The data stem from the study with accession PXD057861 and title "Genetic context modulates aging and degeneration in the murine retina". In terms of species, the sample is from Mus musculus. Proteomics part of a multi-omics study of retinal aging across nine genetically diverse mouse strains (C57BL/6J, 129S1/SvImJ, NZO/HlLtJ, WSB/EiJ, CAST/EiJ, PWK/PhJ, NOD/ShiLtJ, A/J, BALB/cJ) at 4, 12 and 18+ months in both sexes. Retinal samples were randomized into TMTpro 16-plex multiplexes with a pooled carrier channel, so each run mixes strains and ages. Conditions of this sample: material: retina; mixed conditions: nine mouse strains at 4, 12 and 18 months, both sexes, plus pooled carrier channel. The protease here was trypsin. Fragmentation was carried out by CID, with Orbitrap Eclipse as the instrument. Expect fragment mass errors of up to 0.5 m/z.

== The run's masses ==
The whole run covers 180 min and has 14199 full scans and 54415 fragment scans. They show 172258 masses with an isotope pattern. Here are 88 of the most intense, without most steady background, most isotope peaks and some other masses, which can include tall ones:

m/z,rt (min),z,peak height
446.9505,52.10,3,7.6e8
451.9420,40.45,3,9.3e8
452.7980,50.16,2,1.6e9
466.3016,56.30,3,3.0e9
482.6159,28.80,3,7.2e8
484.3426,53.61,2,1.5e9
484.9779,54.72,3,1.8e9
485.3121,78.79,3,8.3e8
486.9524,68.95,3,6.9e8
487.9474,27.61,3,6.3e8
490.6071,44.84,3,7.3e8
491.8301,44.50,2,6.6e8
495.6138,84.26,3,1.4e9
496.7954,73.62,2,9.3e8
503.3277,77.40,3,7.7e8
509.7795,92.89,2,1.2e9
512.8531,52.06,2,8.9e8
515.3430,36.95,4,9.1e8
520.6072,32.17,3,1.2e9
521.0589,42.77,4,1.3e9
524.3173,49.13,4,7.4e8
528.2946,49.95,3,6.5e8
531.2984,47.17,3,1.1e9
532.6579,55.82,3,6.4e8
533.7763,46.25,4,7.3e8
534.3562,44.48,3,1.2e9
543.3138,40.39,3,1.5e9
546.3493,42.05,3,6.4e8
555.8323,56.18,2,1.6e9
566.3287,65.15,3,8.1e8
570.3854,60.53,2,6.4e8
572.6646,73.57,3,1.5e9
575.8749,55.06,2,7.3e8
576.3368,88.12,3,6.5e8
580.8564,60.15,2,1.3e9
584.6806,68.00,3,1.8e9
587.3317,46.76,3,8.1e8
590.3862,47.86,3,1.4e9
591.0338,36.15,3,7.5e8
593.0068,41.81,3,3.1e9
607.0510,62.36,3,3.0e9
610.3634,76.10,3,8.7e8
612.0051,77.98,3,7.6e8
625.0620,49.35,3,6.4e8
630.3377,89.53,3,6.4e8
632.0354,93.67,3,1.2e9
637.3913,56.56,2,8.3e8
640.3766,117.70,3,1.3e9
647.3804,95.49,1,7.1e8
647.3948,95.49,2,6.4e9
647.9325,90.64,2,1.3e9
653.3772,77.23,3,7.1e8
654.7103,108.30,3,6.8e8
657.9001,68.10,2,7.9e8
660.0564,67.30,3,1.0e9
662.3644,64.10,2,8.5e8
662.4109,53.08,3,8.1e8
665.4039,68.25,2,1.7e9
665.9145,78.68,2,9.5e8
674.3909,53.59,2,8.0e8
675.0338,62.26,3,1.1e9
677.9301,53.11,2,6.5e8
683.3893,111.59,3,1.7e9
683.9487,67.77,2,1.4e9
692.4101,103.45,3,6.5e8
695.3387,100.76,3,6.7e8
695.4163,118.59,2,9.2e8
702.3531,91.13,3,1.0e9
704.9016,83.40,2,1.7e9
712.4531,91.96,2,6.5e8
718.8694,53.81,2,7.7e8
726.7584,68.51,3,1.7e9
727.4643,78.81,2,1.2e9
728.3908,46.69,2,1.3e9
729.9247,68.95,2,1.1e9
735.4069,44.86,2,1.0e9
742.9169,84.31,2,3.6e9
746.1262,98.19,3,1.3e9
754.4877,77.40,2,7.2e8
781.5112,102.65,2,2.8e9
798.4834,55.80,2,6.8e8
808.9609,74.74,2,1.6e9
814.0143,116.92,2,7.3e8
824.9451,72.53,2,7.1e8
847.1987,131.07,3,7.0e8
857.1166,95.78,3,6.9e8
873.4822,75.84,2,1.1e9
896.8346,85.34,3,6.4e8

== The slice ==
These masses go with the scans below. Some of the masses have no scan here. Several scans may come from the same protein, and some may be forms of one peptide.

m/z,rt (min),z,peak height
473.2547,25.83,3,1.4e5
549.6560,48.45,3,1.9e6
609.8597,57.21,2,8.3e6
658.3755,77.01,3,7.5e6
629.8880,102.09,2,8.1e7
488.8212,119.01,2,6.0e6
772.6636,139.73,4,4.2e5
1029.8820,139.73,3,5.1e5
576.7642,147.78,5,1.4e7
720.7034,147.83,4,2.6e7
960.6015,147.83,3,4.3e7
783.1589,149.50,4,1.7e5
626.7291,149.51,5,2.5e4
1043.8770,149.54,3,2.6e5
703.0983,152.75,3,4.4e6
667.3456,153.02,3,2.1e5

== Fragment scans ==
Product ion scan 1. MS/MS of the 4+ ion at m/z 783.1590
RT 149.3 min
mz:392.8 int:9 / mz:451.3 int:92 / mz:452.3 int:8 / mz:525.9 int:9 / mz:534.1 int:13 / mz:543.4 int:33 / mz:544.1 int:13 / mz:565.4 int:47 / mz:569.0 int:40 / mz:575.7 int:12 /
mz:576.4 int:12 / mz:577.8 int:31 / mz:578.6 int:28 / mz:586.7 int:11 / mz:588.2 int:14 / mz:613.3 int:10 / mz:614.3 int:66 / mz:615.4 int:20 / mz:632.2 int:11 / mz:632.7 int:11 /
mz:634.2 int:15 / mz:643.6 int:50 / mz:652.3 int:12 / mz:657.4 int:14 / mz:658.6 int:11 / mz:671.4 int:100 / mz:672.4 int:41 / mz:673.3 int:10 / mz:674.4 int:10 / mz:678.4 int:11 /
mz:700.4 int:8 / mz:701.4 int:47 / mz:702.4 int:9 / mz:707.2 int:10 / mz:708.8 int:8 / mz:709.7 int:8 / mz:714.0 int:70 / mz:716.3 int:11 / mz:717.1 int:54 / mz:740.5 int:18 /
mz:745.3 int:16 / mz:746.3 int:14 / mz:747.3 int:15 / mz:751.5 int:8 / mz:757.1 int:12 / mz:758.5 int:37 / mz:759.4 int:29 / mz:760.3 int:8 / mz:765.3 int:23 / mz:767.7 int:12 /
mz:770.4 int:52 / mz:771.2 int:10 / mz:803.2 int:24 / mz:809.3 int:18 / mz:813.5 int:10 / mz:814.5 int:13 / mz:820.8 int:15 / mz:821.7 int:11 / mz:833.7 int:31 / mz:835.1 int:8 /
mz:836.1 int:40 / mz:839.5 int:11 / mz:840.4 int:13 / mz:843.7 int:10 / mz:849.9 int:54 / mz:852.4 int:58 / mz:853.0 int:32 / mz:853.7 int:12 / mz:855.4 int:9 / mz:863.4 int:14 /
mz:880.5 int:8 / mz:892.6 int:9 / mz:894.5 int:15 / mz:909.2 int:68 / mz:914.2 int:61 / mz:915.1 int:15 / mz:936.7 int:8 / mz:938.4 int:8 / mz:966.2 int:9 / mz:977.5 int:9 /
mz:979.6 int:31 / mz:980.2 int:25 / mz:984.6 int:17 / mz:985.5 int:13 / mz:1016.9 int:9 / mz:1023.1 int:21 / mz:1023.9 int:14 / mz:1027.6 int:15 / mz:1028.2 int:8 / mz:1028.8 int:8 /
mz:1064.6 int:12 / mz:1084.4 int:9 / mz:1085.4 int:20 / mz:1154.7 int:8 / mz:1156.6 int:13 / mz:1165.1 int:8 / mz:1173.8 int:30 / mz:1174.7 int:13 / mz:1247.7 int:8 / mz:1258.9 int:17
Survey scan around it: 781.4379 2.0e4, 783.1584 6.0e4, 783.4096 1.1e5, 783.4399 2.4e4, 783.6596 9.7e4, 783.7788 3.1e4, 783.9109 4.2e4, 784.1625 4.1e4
Proposed sequence: [TMTpro]-GPELGPETSMEGDVLDTLEALGYK[TMTpro] 0.99
Fragment ions:
mz,ion
451.3,y(1)+
452.3,y(1)+ isotope
588.2,b(3)+
614.3,y(2)+
615.4,y(2)+ isotope
671.4,y(3)+
672.4,y(3)+ isotope
701.4,b(4)+
702.4,b(4)+ isotope
714.0,y(10)++
758.5,b(5)+
849.9,y(13)++
852.4,b(14)++
855.4,y(5)+ or b(6)+
909.2,b(15)++
914.2,y(14)++
979.6,y(15)++
984.6,y(6)+ or b(7)+
1023.1,y(16)++
1154.7,b(9)-H2O+
1173.8,b(20)++
1258.9,b(22)++

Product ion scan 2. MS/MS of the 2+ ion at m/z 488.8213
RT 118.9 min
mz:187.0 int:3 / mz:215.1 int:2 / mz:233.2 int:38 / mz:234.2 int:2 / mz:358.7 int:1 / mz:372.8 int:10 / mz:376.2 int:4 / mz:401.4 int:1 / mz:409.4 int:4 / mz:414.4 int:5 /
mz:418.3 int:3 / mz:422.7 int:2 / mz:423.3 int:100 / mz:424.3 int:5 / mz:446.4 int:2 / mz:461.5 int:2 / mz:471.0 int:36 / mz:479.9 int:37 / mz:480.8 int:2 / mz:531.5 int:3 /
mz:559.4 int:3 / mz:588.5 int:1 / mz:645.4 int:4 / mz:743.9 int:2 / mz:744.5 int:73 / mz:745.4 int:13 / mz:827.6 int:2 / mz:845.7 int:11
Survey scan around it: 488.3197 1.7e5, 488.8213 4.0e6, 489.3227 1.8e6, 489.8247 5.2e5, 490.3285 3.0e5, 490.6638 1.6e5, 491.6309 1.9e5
Proposed sequence: [TMTpro]-LLGGVTI 0.99
Fragment ions:
mz,ion
233.2,y(2)+
418.3,b(1)+
446.4,y(5)+
479.9,p-H2O++
531.5,b(2)+
559.4,y(6)+
588.5,b(3)+
645.4,b(4)+
744.5,b(5)+
745.4,b(5)+ isotope
827.6,b(6)-H2O+
845.7,b(6)+

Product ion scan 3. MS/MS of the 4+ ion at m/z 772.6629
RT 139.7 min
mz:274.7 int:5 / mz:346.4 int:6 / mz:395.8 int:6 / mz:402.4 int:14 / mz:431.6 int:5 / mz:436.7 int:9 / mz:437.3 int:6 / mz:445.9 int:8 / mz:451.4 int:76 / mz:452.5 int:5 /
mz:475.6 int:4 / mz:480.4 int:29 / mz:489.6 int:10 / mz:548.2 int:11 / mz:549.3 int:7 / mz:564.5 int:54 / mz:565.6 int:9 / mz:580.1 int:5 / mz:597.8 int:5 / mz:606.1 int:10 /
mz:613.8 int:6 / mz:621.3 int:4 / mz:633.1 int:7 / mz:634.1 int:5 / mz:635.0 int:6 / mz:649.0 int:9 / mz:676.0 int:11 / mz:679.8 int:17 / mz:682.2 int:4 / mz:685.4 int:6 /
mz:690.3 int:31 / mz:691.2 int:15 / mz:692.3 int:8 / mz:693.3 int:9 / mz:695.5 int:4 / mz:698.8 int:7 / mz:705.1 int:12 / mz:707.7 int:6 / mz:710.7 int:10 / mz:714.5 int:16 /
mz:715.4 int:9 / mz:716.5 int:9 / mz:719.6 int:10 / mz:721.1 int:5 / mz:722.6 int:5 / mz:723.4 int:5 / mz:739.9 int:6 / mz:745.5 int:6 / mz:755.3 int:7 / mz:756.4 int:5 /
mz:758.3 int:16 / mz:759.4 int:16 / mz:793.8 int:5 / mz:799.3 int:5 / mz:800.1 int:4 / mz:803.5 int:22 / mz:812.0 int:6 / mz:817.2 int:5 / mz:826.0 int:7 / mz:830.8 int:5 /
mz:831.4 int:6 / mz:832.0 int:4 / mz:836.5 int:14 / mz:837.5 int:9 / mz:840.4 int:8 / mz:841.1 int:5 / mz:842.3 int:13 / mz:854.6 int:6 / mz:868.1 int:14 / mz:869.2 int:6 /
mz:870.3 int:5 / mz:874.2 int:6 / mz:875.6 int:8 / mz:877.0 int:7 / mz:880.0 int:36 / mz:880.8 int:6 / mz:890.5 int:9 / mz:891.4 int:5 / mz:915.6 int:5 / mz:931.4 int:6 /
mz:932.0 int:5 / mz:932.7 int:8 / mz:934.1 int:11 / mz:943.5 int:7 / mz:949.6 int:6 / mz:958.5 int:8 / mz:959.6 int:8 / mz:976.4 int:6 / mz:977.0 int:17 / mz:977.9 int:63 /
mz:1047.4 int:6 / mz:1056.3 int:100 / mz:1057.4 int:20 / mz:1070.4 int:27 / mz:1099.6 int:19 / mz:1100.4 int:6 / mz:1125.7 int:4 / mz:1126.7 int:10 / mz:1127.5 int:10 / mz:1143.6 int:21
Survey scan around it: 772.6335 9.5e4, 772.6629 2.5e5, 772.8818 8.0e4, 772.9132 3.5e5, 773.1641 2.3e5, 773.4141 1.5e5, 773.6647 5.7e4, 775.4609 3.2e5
Proposed sequence: [TMTpro]-AAEGGLSSPEFSELC[Carbamidomethyl]IWLGSQIK[TMTpro] 0.99
Fragment ions:
mz,ion
451.4,y(1)+
452.5,y(1)+ isotope
548.2,a(3)+
564.5,y(2)+
565.6,y(2)+ isotope
676.0,b(11)++
690.3,b(5)+
691.2,b(5)+ isotope
705.1,y(9)++
710.7,b(12)-H2O++
719.6,b(12)++
803.5,b(6)+
826.0,y(11)++
836.5,y(5)+
837.5,y(5)+ isotope
840.4,b(14)++
890.5,b(7)+
891.4,b(7)+ isotope
959.6,b(8)-H2O+
977.0,b(16)++
1056.3,y(15)++
1070.4,b(17)++
1099.6,y(16)++
1126.7,b(18)++

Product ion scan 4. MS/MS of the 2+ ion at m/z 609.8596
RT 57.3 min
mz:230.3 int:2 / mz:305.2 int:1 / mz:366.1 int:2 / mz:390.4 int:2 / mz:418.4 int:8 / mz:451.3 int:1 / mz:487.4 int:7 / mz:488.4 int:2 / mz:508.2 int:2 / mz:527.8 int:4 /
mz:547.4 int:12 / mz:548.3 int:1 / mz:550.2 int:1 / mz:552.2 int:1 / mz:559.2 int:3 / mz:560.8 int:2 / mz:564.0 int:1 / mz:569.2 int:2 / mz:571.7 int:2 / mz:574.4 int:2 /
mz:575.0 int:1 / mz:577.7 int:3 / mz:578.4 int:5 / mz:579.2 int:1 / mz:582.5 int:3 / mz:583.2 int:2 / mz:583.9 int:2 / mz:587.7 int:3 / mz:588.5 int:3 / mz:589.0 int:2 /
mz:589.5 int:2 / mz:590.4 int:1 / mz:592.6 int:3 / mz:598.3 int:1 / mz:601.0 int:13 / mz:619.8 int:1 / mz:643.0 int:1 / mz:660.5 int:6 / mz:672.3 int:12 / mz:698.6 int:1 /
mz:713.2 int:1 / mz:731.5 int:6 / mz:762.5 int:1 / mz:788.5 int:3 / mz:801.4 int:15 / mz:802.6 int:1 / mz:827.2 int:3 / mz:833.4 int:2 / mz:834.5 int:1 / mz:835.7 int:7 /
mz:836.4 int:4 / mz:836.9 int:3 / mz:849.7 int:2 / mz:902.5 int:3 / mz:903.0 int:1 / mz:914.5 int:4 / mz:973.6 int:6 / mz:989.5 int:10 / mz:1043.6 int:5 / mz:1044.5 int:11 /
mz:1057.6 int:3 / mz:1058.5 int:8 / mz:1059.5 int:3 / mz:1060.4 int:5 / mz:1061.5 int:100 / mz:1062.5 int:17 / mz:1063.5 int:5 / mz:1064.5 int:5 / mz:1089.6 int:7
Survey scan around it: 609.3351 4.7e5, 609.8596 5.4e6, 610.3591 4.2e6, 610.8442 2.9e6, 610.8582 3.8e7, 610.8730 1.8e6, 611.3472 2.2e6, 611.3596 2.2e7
Proposed sequence: [TMTpro]-LELAGNAAR 0.99
Fragment ions:
mz,ion
390.4,a(1)+
418.4,b(1)+
547.4,b(2)+
548.3,b(2)+ isotope
559.2,y(6)+
601.0,p-H2O++
660.5,b(3)+
672.3,y(7)+
731.5,b(4)+
788.5,b(5)+
801.4,y(8)+
802.6,y(8)+ isotope
902.5,b(6)+
973.6,b(7)+
1044.5,b(8)+

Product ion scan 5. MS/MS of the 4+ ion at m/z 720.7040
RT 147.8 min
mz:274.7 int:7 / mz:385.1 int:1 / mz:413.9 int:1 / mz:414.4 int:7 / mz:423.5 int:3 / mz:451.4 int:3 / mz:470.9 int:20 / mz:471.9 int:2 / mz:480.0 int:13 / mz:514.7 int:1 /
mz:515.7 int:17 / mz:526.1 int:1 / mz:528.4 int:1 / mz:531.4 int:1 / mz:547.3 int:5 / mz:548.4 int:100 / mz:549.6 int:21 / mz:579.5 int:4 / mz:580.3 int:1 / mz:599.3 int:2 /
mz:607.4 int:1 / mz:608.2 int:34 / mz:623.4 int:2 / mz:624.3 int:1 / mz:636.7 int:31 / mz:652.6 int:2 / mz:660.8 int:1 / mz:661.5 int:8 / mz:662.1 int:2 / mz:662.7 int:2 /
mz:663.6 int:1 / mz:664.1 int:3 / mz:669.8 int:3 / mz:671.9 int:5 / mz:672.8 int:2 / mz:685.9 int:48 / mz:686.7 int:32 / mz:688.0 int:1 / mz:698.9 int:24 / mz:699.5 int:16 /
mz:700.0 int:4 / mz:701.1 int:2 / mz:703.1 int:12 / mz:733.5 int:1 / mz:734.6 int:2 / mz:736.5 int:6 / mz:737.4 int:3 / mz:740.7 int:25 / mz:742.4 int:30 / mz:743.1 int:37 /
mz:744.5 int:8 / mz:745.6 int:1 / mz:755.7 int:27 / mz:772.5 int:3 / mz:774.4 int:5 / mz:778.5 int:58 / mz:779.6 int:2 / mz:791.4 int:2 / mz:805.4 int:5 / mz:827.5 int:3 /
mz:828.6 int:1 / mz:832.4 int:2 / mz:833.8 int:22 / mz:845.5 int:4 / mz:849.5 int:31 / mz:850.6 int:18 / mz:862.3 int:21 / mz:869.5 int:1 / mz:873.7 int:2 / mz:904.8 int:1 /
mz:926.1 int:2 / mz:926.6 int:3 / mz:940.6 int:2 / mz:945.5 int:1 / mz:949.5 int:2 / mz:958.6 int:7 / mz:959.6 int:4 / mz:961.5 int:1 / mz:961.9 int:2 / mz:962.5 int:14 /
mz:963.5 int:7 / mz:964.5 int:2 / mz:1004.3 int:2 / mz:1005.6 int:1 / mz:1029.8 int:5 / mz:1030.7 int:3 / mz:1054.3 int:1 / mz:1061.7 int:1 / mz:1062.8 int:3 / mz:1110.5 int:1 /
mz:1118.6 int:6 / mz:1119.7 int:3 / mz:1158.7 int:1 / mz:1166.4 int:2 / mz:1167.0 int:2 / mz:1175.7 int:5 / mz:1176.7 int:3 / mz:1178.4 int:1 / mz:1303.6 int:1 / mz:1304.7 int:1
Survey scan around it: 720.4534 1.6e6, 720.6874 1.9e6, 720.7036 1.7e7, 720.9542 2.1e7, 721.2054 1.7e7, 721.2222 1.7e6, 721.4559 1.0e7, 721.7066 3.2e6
Proposed sequence: [TMTpro]-LLGGVTIAQGGVLPNIQAVLLPK[TMTpro] 0.99
Fragment ions:
mz,ion
274.7,y(2)++
451.4,y(1)+
480.0,b(7)++
548.4,y(2)+
636.7,b(11)++
661.5,y(3)+
685.9,b(12)++
698.9,y(10)++
742.4,b(13)++
744.5,b(5)+
745.6,b(5)+ isotope
755.7,y(11)++
774.4,y(4)+
827.5,b(6)-H2O+
828.6,b(6)-H2O+ isotope
833.8,y(13)++
845.5,b(6)+
862.3,y(14)++
873.7,y(5)+
958.6,b(7)+
1029.8,b(8)+
1030.7,b(8)+ isotope

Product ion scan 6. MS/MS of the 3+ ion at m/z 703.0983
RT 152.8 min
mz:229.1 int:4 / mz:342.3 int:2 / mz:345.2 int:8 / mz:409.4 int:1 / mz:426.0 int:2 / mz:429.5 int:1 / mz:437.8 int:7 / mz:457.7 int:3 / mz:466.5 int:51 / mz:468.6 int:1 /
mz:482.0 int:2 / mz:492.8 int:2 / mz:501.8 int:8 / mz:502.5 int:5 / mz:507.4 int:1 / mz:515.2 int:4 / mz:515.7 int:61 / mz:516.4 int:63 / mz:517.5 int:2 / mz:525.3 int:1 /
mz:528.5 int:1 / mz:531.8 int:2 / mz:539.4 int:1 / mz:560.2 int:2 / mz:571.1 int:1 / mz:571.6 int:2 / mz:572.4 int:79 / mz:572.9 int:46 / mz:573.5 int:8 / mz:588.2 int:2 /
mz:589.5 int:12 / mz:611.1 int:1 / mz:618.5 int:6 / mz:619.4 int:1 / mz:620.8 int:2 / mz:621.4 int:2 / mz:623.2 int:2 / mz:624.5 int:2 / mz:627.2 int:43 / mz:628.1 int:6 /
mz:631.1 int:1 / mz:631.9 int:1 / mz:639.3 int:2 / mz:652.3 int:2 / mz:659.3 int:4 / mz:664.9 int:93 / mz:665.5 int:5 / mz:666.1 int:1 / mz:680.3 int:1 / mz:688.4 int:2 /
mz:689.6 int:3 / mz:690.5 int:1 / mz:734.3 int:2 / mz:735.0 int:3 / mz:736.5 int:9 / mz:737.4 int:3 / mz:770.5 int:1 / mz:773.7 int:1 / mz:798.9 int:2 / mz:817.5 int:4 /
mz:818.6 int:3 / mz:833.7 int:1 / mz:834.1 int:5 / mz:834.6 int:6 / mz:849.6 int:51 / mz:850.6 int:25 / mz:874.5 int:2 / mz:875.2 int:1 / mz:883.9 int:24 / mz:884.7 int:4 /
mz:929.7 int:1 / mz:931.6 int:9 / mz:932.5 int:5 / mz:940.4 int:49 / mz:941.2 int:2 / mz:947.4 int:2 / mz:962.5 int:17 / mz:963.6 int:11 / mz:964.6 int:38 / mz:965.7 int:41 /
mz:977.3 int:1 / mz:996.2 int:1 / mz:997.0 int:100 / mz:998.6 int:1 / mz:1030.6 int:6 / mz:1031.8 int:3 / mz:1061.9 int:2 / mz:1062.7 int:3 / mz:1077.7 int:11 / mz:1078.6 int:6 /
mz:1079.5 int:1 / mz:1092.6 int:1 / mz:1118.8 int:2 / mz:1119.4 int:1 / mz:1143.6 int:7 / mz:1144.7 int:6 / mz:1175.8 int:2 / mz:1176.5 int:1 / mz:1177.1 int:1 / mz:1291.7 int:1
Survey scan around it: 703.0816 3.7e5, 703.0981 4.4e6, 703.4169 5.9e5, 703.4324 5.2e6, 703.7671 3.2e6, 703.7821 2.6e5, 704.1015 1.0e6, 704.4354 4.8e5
Proposed sequence: [TMTpro]-VTIAQGGVLPNIQAVLLP 0.90
Fragment ions:
mz,ion
229.1,y(2)+
342.3,y(3)+
466.5,b(7)++
572.4,b(9)++
618.5,b(3)+
619.4,b(3)+ isotope
689.6,b(4)+
690.5,b(4)+ isotope
736.5,y(7)-NH3+
737.4,y(7)-NH3+ isotope
817.5,b(5)+
834.1,b(14)++
849.6,y(8)-H2O+
850.6,y(8)-H2O+ isotope
883.9,b(15)++
931.6,b(7)+
932.5,b(7)+ isotope
940.4,b(16)++
964.6,y(9)+
997.0,b(17)++
1030.6,b(8)+
1031.8,b(8)+ isotope
1077.7,y(10)+
1078.6,y(10)+ isotope
1143.6,b(9)+

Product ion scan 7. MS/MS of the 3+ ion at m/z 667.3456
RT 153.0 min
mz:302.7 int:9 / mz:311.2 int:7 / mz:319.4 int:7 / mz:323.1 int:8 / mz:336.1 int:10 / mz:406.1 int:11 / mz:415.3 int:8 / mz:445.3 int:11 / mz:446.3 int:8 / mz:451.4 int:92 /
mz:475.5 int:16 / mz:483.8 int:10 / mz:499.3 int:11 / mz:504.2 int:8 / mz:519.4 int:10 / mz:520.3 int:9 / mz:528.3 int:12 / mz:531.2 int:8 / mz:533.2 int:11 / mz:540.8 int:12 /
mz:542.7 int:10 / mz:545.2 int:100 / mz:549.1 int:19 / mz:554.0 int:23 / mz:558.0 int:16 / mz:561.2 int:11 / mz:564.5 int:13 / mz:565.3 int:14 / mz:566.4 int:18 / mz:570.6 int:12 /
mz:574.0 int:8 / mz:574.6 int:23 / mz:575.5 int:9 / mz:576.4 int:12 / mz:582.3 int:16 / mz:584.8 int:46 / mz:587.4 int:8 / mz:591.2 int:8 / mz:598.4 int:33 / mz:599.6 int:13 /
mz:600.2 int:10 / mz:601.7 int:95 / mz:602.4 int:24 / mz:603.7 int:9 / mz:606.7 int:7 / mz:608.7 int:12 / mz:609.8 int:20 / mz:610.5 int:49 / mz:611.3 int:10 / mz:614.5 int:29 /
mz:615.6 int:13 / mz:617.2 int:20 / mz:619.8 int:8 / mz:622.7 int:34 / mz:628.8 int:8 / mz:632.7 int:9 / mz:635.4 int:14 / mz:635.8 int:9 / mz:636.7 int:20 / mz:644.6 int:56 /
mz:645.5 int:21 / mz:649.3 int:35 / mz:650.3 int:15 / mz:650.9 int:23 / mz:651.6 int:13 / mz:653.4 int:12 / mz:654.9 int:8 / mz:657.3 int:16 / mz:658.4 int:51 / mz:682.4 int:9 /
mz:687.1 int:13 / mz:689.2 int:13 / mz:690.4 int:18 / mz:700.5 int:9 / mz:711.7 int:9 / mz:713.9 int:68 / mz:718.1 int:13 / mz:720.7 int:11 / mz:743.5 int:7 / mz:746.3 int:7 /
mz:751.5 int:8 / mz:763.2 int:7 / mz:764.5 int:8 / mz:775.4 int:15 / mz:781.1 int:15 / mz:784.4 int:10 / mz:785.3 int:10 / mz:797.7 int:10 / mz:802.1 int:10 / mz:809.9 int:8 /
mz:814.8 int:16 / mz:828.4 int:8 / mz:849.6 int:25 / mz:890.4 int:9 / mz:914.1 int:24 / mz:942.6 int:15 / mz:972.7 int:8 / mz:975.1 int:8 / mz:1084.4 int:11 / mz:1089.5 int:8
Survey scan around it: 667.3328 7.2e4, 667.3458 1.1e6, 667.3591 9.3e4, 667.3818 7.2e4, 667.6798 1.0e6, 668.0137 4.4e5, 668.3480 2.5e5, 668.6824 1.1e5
Compared with scan 1, the neutral mass is about 1129.59 Da lighter. The peaks in common include scan 1's y(1)+, y(2)+, y(10)++, y(13)++ and y(14)++.
Proposed sequence: [Acetyl]-MEGDVLDTLEALGYK[TMTpro] 0.99
Fragment ions:
mz,ion
451.4,y(1)+
614.5,y(2)+
615.6,y(2)+ isotope
713.9,y(10)++
849.6,y(13)++
914.1,y(14)++

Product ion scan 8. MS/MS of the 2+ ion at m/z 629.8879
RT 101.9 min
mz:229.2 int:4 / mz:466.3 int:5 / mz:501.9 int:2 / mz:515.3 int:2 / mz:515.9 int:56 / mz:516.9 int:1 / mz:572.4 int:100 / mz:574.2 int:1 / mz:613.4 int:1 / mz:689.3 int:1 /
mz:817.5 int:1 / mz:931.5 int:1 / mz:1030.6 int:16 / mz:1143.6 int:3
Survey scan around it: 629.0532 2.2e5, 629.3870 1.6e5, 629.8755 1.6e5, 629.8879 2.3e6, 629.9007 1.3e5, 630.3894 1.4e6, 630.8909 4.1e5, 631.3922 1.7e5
Compared with scan 6, the neutral mass is about 848.51 Da lighter. Recurring here: scan 6's b(4)+, b(5)+, b(7)+, b(8)+, b(9)+ and y(2)+.
Proposed sequence: [TMTpro]-VTIAQGGVLP 0.90
Fragment ions:
mz,ion
229.2,y(2)+
689.3,b(4)+
817.5,b(5)+
931.5,b(7)+
1030.6,b(8)+
1143.6,b(9)+

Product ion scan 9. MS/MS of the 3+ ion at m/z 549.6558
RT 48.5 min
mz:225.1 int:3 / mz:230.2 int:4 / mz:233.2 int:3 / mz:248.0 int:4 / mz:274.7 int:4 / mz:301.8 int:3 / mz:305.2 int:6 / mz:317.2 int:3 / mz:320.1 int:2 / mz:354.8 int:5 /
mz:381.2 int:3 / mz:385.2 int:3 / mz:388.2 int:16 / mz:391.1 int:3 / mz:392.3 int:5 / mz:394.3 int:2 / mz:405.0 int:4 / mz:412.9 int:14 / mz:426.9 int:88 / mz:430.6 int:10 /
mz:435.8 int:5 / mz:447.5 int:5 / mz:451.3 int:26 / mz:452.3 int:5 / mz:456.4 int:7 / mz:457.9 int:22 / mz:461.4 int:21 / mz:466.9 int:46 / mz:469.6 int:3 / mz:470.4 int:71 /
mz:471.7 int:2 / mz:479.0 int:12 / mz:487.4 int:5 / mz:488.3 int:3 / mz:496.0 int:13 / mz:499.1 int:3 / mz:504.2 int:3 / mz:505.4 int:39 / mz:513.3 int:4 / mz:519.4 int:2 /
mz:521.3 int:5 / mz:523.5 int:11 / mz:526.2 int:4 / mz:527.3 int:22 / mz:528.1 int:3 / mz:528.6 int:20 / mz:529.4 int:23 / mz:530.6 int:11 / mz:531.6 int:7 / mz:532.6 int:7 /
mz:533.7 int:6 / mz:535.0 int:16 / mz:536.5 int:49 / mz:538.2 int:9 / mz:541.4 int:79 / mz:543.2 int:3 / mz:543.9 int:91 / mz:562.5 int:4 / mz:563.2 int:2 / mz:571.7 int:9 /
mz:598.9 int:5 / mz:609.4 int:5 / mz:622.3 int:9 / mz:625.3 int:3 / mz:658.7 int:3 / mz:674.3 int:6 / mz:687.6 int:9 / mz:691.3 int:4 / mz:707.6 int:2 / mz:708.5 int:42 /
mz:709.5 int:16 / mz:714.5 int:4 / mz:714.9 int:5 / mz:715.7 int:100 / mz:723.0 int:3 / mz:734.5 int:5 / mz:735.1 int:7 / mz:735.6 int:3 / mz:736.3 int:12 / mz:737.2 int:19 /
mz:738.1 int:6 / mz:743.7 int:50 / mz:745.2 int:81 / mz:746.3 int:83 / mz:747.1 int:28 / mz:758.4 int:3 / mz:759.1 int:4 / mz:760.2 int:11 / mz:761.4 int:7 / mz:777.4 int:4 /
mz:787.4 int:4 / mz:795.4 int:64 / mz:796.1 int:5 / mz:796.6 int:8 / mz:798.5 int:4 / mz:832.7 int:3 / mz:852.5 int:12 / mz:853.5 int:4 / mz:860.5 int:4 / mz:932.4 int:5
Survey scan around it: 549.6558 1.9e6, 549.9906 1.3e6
Proposed sequence: [TMTpro]-SIPIHSC[Carbamidomethyl]PK[TMTpro] 0.99
Fragment ions:
mz,ion
392.3,b(1)+
426.9,b(5)++
451.3,y(1)+
452.3,y(1)+ isotope
457.9,y(5)-H2O++
461.4,b(6)-H2O++
466.9,y(5)++
470.4,b(6)++
487.4,b(2)-H2O+
505.4,b(2)+
523.5,y(6)++
541.4,b(7)-H2O++
543.9,p-H2O+++
571.7,y(7)++
708.5,y(3)+
709.5,y(3)+ isotope
795.4,y(4)+
852.5,b(5)+
853.5,b(5)+ isotope

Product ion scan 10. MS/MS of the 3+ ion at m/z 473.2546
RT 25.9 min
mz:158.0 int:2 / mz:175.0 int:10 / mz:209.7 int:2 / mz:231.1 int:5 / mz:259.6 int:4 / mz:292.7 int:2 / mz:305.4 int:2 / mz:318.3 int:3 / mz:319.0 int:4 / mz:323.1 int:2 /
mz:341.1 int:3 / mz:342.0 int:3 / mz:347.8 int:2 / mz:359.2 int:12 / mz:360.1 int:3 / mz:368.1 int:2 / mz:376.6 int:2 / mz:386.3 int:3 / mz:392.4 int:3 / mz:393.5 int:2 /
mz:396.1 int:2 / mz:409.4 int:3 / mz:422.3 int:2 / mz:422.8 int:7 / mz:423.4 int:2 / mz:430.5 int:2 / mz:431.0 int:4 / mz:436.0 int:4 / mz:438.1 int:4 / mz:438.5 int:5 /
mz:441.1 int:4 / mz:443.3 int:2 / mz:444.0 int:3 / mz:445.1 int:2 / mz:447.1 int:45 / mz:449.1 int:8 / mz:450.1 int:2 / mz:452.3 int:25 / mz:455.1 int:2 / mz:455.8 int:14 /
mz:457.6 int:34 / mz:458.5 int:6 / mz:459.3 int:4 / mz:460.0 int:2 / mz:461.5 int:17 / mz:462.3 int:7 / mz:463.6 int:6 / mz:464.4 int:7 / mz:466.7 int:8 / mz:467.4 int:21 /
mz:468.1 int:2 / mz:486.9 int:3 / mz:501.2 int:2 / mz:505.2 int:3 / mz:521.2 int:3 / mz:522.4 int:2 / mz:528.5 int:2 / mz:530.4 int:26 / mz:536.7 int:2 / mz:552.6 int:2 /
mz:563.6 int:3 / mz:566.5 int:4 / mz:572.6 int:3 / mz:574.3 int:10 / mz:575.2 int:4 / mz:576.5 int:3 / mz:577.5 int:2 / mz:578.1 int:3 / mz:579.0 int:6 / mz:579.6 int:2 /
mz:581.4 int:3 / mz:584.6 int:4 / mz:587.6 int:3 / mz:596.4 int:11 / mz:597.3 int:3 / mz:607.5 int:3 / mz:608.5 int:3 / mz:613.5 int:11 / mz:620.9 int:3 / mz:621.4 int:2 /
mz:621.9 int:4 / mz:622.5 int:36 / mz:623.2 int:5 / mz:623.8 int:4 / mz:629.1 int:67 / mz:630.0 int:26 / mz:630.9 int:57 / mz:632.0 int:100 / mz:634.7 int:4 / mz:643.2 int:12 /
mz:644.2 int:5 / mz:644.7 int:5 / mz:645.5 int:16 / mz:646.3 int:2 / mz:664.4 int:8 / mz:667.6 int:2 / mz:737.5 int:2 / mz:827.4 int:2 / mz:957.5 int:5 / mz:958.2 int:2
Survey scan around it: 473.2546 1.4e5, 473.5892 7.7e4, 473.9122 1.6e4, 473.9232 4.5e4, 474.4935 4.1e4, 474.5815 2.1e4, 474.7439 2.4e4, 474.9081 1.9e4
Proposed sequence: [TMTpro]-RGYYSQPSR 0.99
Fragment ions:
mz,ion
175.0,y(1)+
359.2,y(3)+
360.1,y(3)+ isotope
457.6,b(5)-H2O++
461.5,b(1)+
462.3,b(1)+ isotope
466.7,b(5)++
467.4,p-H2O+++
530.4,b(6)++
574.3,y(5)+
575.2,y(5)+ isotope
613.5,b(8)-H2O++
622.5,b(8)++
664.4,b(3)-NH3+
957.5,y(8)+

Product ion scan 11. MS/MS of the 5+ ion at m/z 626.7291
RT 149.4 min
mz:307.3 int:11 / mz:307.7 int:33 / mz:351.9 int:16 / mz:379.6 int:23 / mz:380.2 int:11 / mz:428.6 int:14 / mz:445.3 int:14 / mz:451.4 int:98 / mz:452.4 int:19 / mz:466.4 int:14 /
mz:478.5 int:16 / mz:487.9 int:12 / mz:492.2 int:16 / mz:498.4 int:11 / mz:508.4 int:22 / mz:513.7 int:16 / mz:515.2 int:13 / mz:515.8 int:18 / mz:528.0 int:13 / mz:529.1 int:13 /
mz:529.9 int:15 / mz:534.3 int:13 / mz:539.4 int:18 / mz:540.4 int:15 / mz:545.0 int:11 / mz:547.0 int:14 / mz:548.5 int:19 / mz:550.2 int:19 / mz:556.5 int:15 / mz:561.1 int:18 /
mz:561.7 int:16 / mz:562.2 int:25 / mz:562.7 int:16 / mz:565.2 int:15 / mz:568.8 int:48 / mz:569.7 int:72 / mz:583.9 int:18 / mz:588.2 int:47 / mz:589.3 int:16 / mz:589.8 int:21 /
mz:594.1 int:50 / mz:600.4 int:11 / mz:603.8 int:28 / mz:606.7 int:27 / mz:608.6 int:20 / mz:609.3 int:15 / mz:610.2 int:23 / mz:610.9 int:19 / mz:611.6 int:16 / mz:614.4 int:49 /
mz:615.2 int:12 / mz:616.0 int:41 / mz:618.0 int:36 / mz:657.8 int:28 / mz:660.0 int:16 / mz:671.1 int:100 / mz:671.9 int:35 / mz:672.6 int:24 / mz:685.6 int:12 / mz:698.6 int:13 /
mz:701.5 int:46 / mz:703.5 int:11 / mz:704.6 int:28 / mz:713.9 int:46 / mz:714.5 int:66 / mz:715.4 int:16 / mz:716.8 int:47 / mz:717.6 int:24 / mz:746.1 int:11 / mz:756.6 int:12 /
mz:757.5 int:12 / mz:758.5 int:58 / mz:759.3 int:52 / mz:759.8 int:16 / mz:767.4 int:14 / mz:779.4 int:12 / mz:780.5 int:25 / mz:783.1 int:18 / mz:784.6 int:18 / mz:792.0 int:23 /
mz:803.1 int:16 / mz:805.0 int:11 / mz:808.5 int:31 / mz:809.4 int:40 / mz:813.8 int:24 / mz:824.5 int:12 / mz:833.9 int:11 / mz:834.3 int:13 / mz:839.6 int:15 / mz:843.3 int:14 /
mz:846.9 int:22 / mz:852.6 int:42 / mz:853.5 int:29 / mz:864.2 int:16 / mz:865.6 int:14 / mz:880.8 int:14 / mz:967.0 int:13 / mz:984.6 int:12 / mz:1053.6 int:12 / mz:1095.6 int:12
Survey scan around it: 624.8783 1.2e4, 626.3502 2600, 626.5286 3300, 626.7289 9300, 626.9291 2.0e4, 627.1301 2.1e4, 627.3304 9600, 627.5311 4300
The same neutral mass as scan 1, at another charge and at about the same time. Recurring here: scan 1's b(4)+, b(5)+, b(14)++, y(1)+ and y(2)+.
Proposed sequence: [TMTpro]-GPELGPETSMEGDVLDTLEALGYK[TMTpro] 0.90
Fragment ions:
mz,ion
451.4,y(1)+
452.4,y(1)+ isotope
614.4,y(2)+
615.2,y(2)+ isotope
701.5,b(4)+
758.5,b(5)+
784.6,y(4)+
803.1,b(13)++
852.6,b(14)++
984.6,y(6)+ or b(7)+

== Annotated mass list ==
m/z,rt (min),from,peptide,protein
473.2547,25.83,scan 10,[TMTpro]-RGYYSQPSR,Tjp2
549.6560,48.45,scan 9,[TMTpro]-SIPIHSC[Carbamidomethyl]PK[TMTpro],Optn
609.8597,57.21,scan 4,[TMTpro]-LELAGNAAR,H2ax (or a close relative)
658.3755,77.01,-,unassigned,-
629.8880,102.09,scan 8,[TMTpro]-VTIAQGGVLP,H2ax (or a close relative)
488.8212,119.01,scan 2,[TMTpro]-LLGGVTI,H2ax (or a close relative)
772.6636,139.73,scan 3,[TMTpro]-AAEGGLSSPEFSELC[Carbamidomethyl]IWLGSQIK[TMTpro],Fam98b
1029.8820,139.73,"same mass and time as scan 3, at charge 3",[TMTpro]-AAEGGLSSPEFSELC[Carbamidomethyl]IWLGSQIK[TMTpro],Fam98b
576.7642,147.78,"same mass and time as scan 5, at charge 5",[TMTpro]-LLGGVTIAQGGVLPNIQAVLLPK[TMTpro],H2ax (or a close relative)
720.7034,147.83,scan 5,[TMTpro]-LLGGVTIAQGGVLPNIQAVLLPK[TMTpro],H2ax (or a close relative)
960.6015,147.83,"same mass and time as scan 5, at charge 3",[TMTpro]-LLGGVTIAQGGVLPNIQAVLLPK[TMTpro],H2ax (or a close relative)
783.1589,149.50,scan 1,[TMTpro]-GPELGPETSMEGDVLDTLEALGYK[TMTpro],Fam98b
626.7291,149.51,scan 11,[TMTpro]-GPELGPETSMEGDVLDTLEALGYK[TMTpro],Fam98b
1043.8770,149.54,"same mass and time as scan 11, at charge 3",[TMTpro]-GPELGPETSMEGDVLDTLEALGYK[TMTpro],Fam98b
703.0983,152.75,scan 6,[TMTpro]-VTIAQGGVLPNIQAVLLP,H2ax (or a close relative)
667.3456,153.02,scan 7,[Acetyl]-MEGDVLDTLEALGYK[TMTpro],Fam98b

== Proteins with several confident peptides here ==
- Scans 1, 3, 7 and 11: 3 peptides of Protein FAM98B (Fam98b, Q80VD1). These scans cover residues 3-26 and 38-60 of its 429 residues.
- Scans 2, 4, 5, 6 and 8: 5 peptides of Histone H2AX (H2ax, P27661). These scans cover residues 64-72 and 97-119 of its 143 residues. Each could also come from a close relative.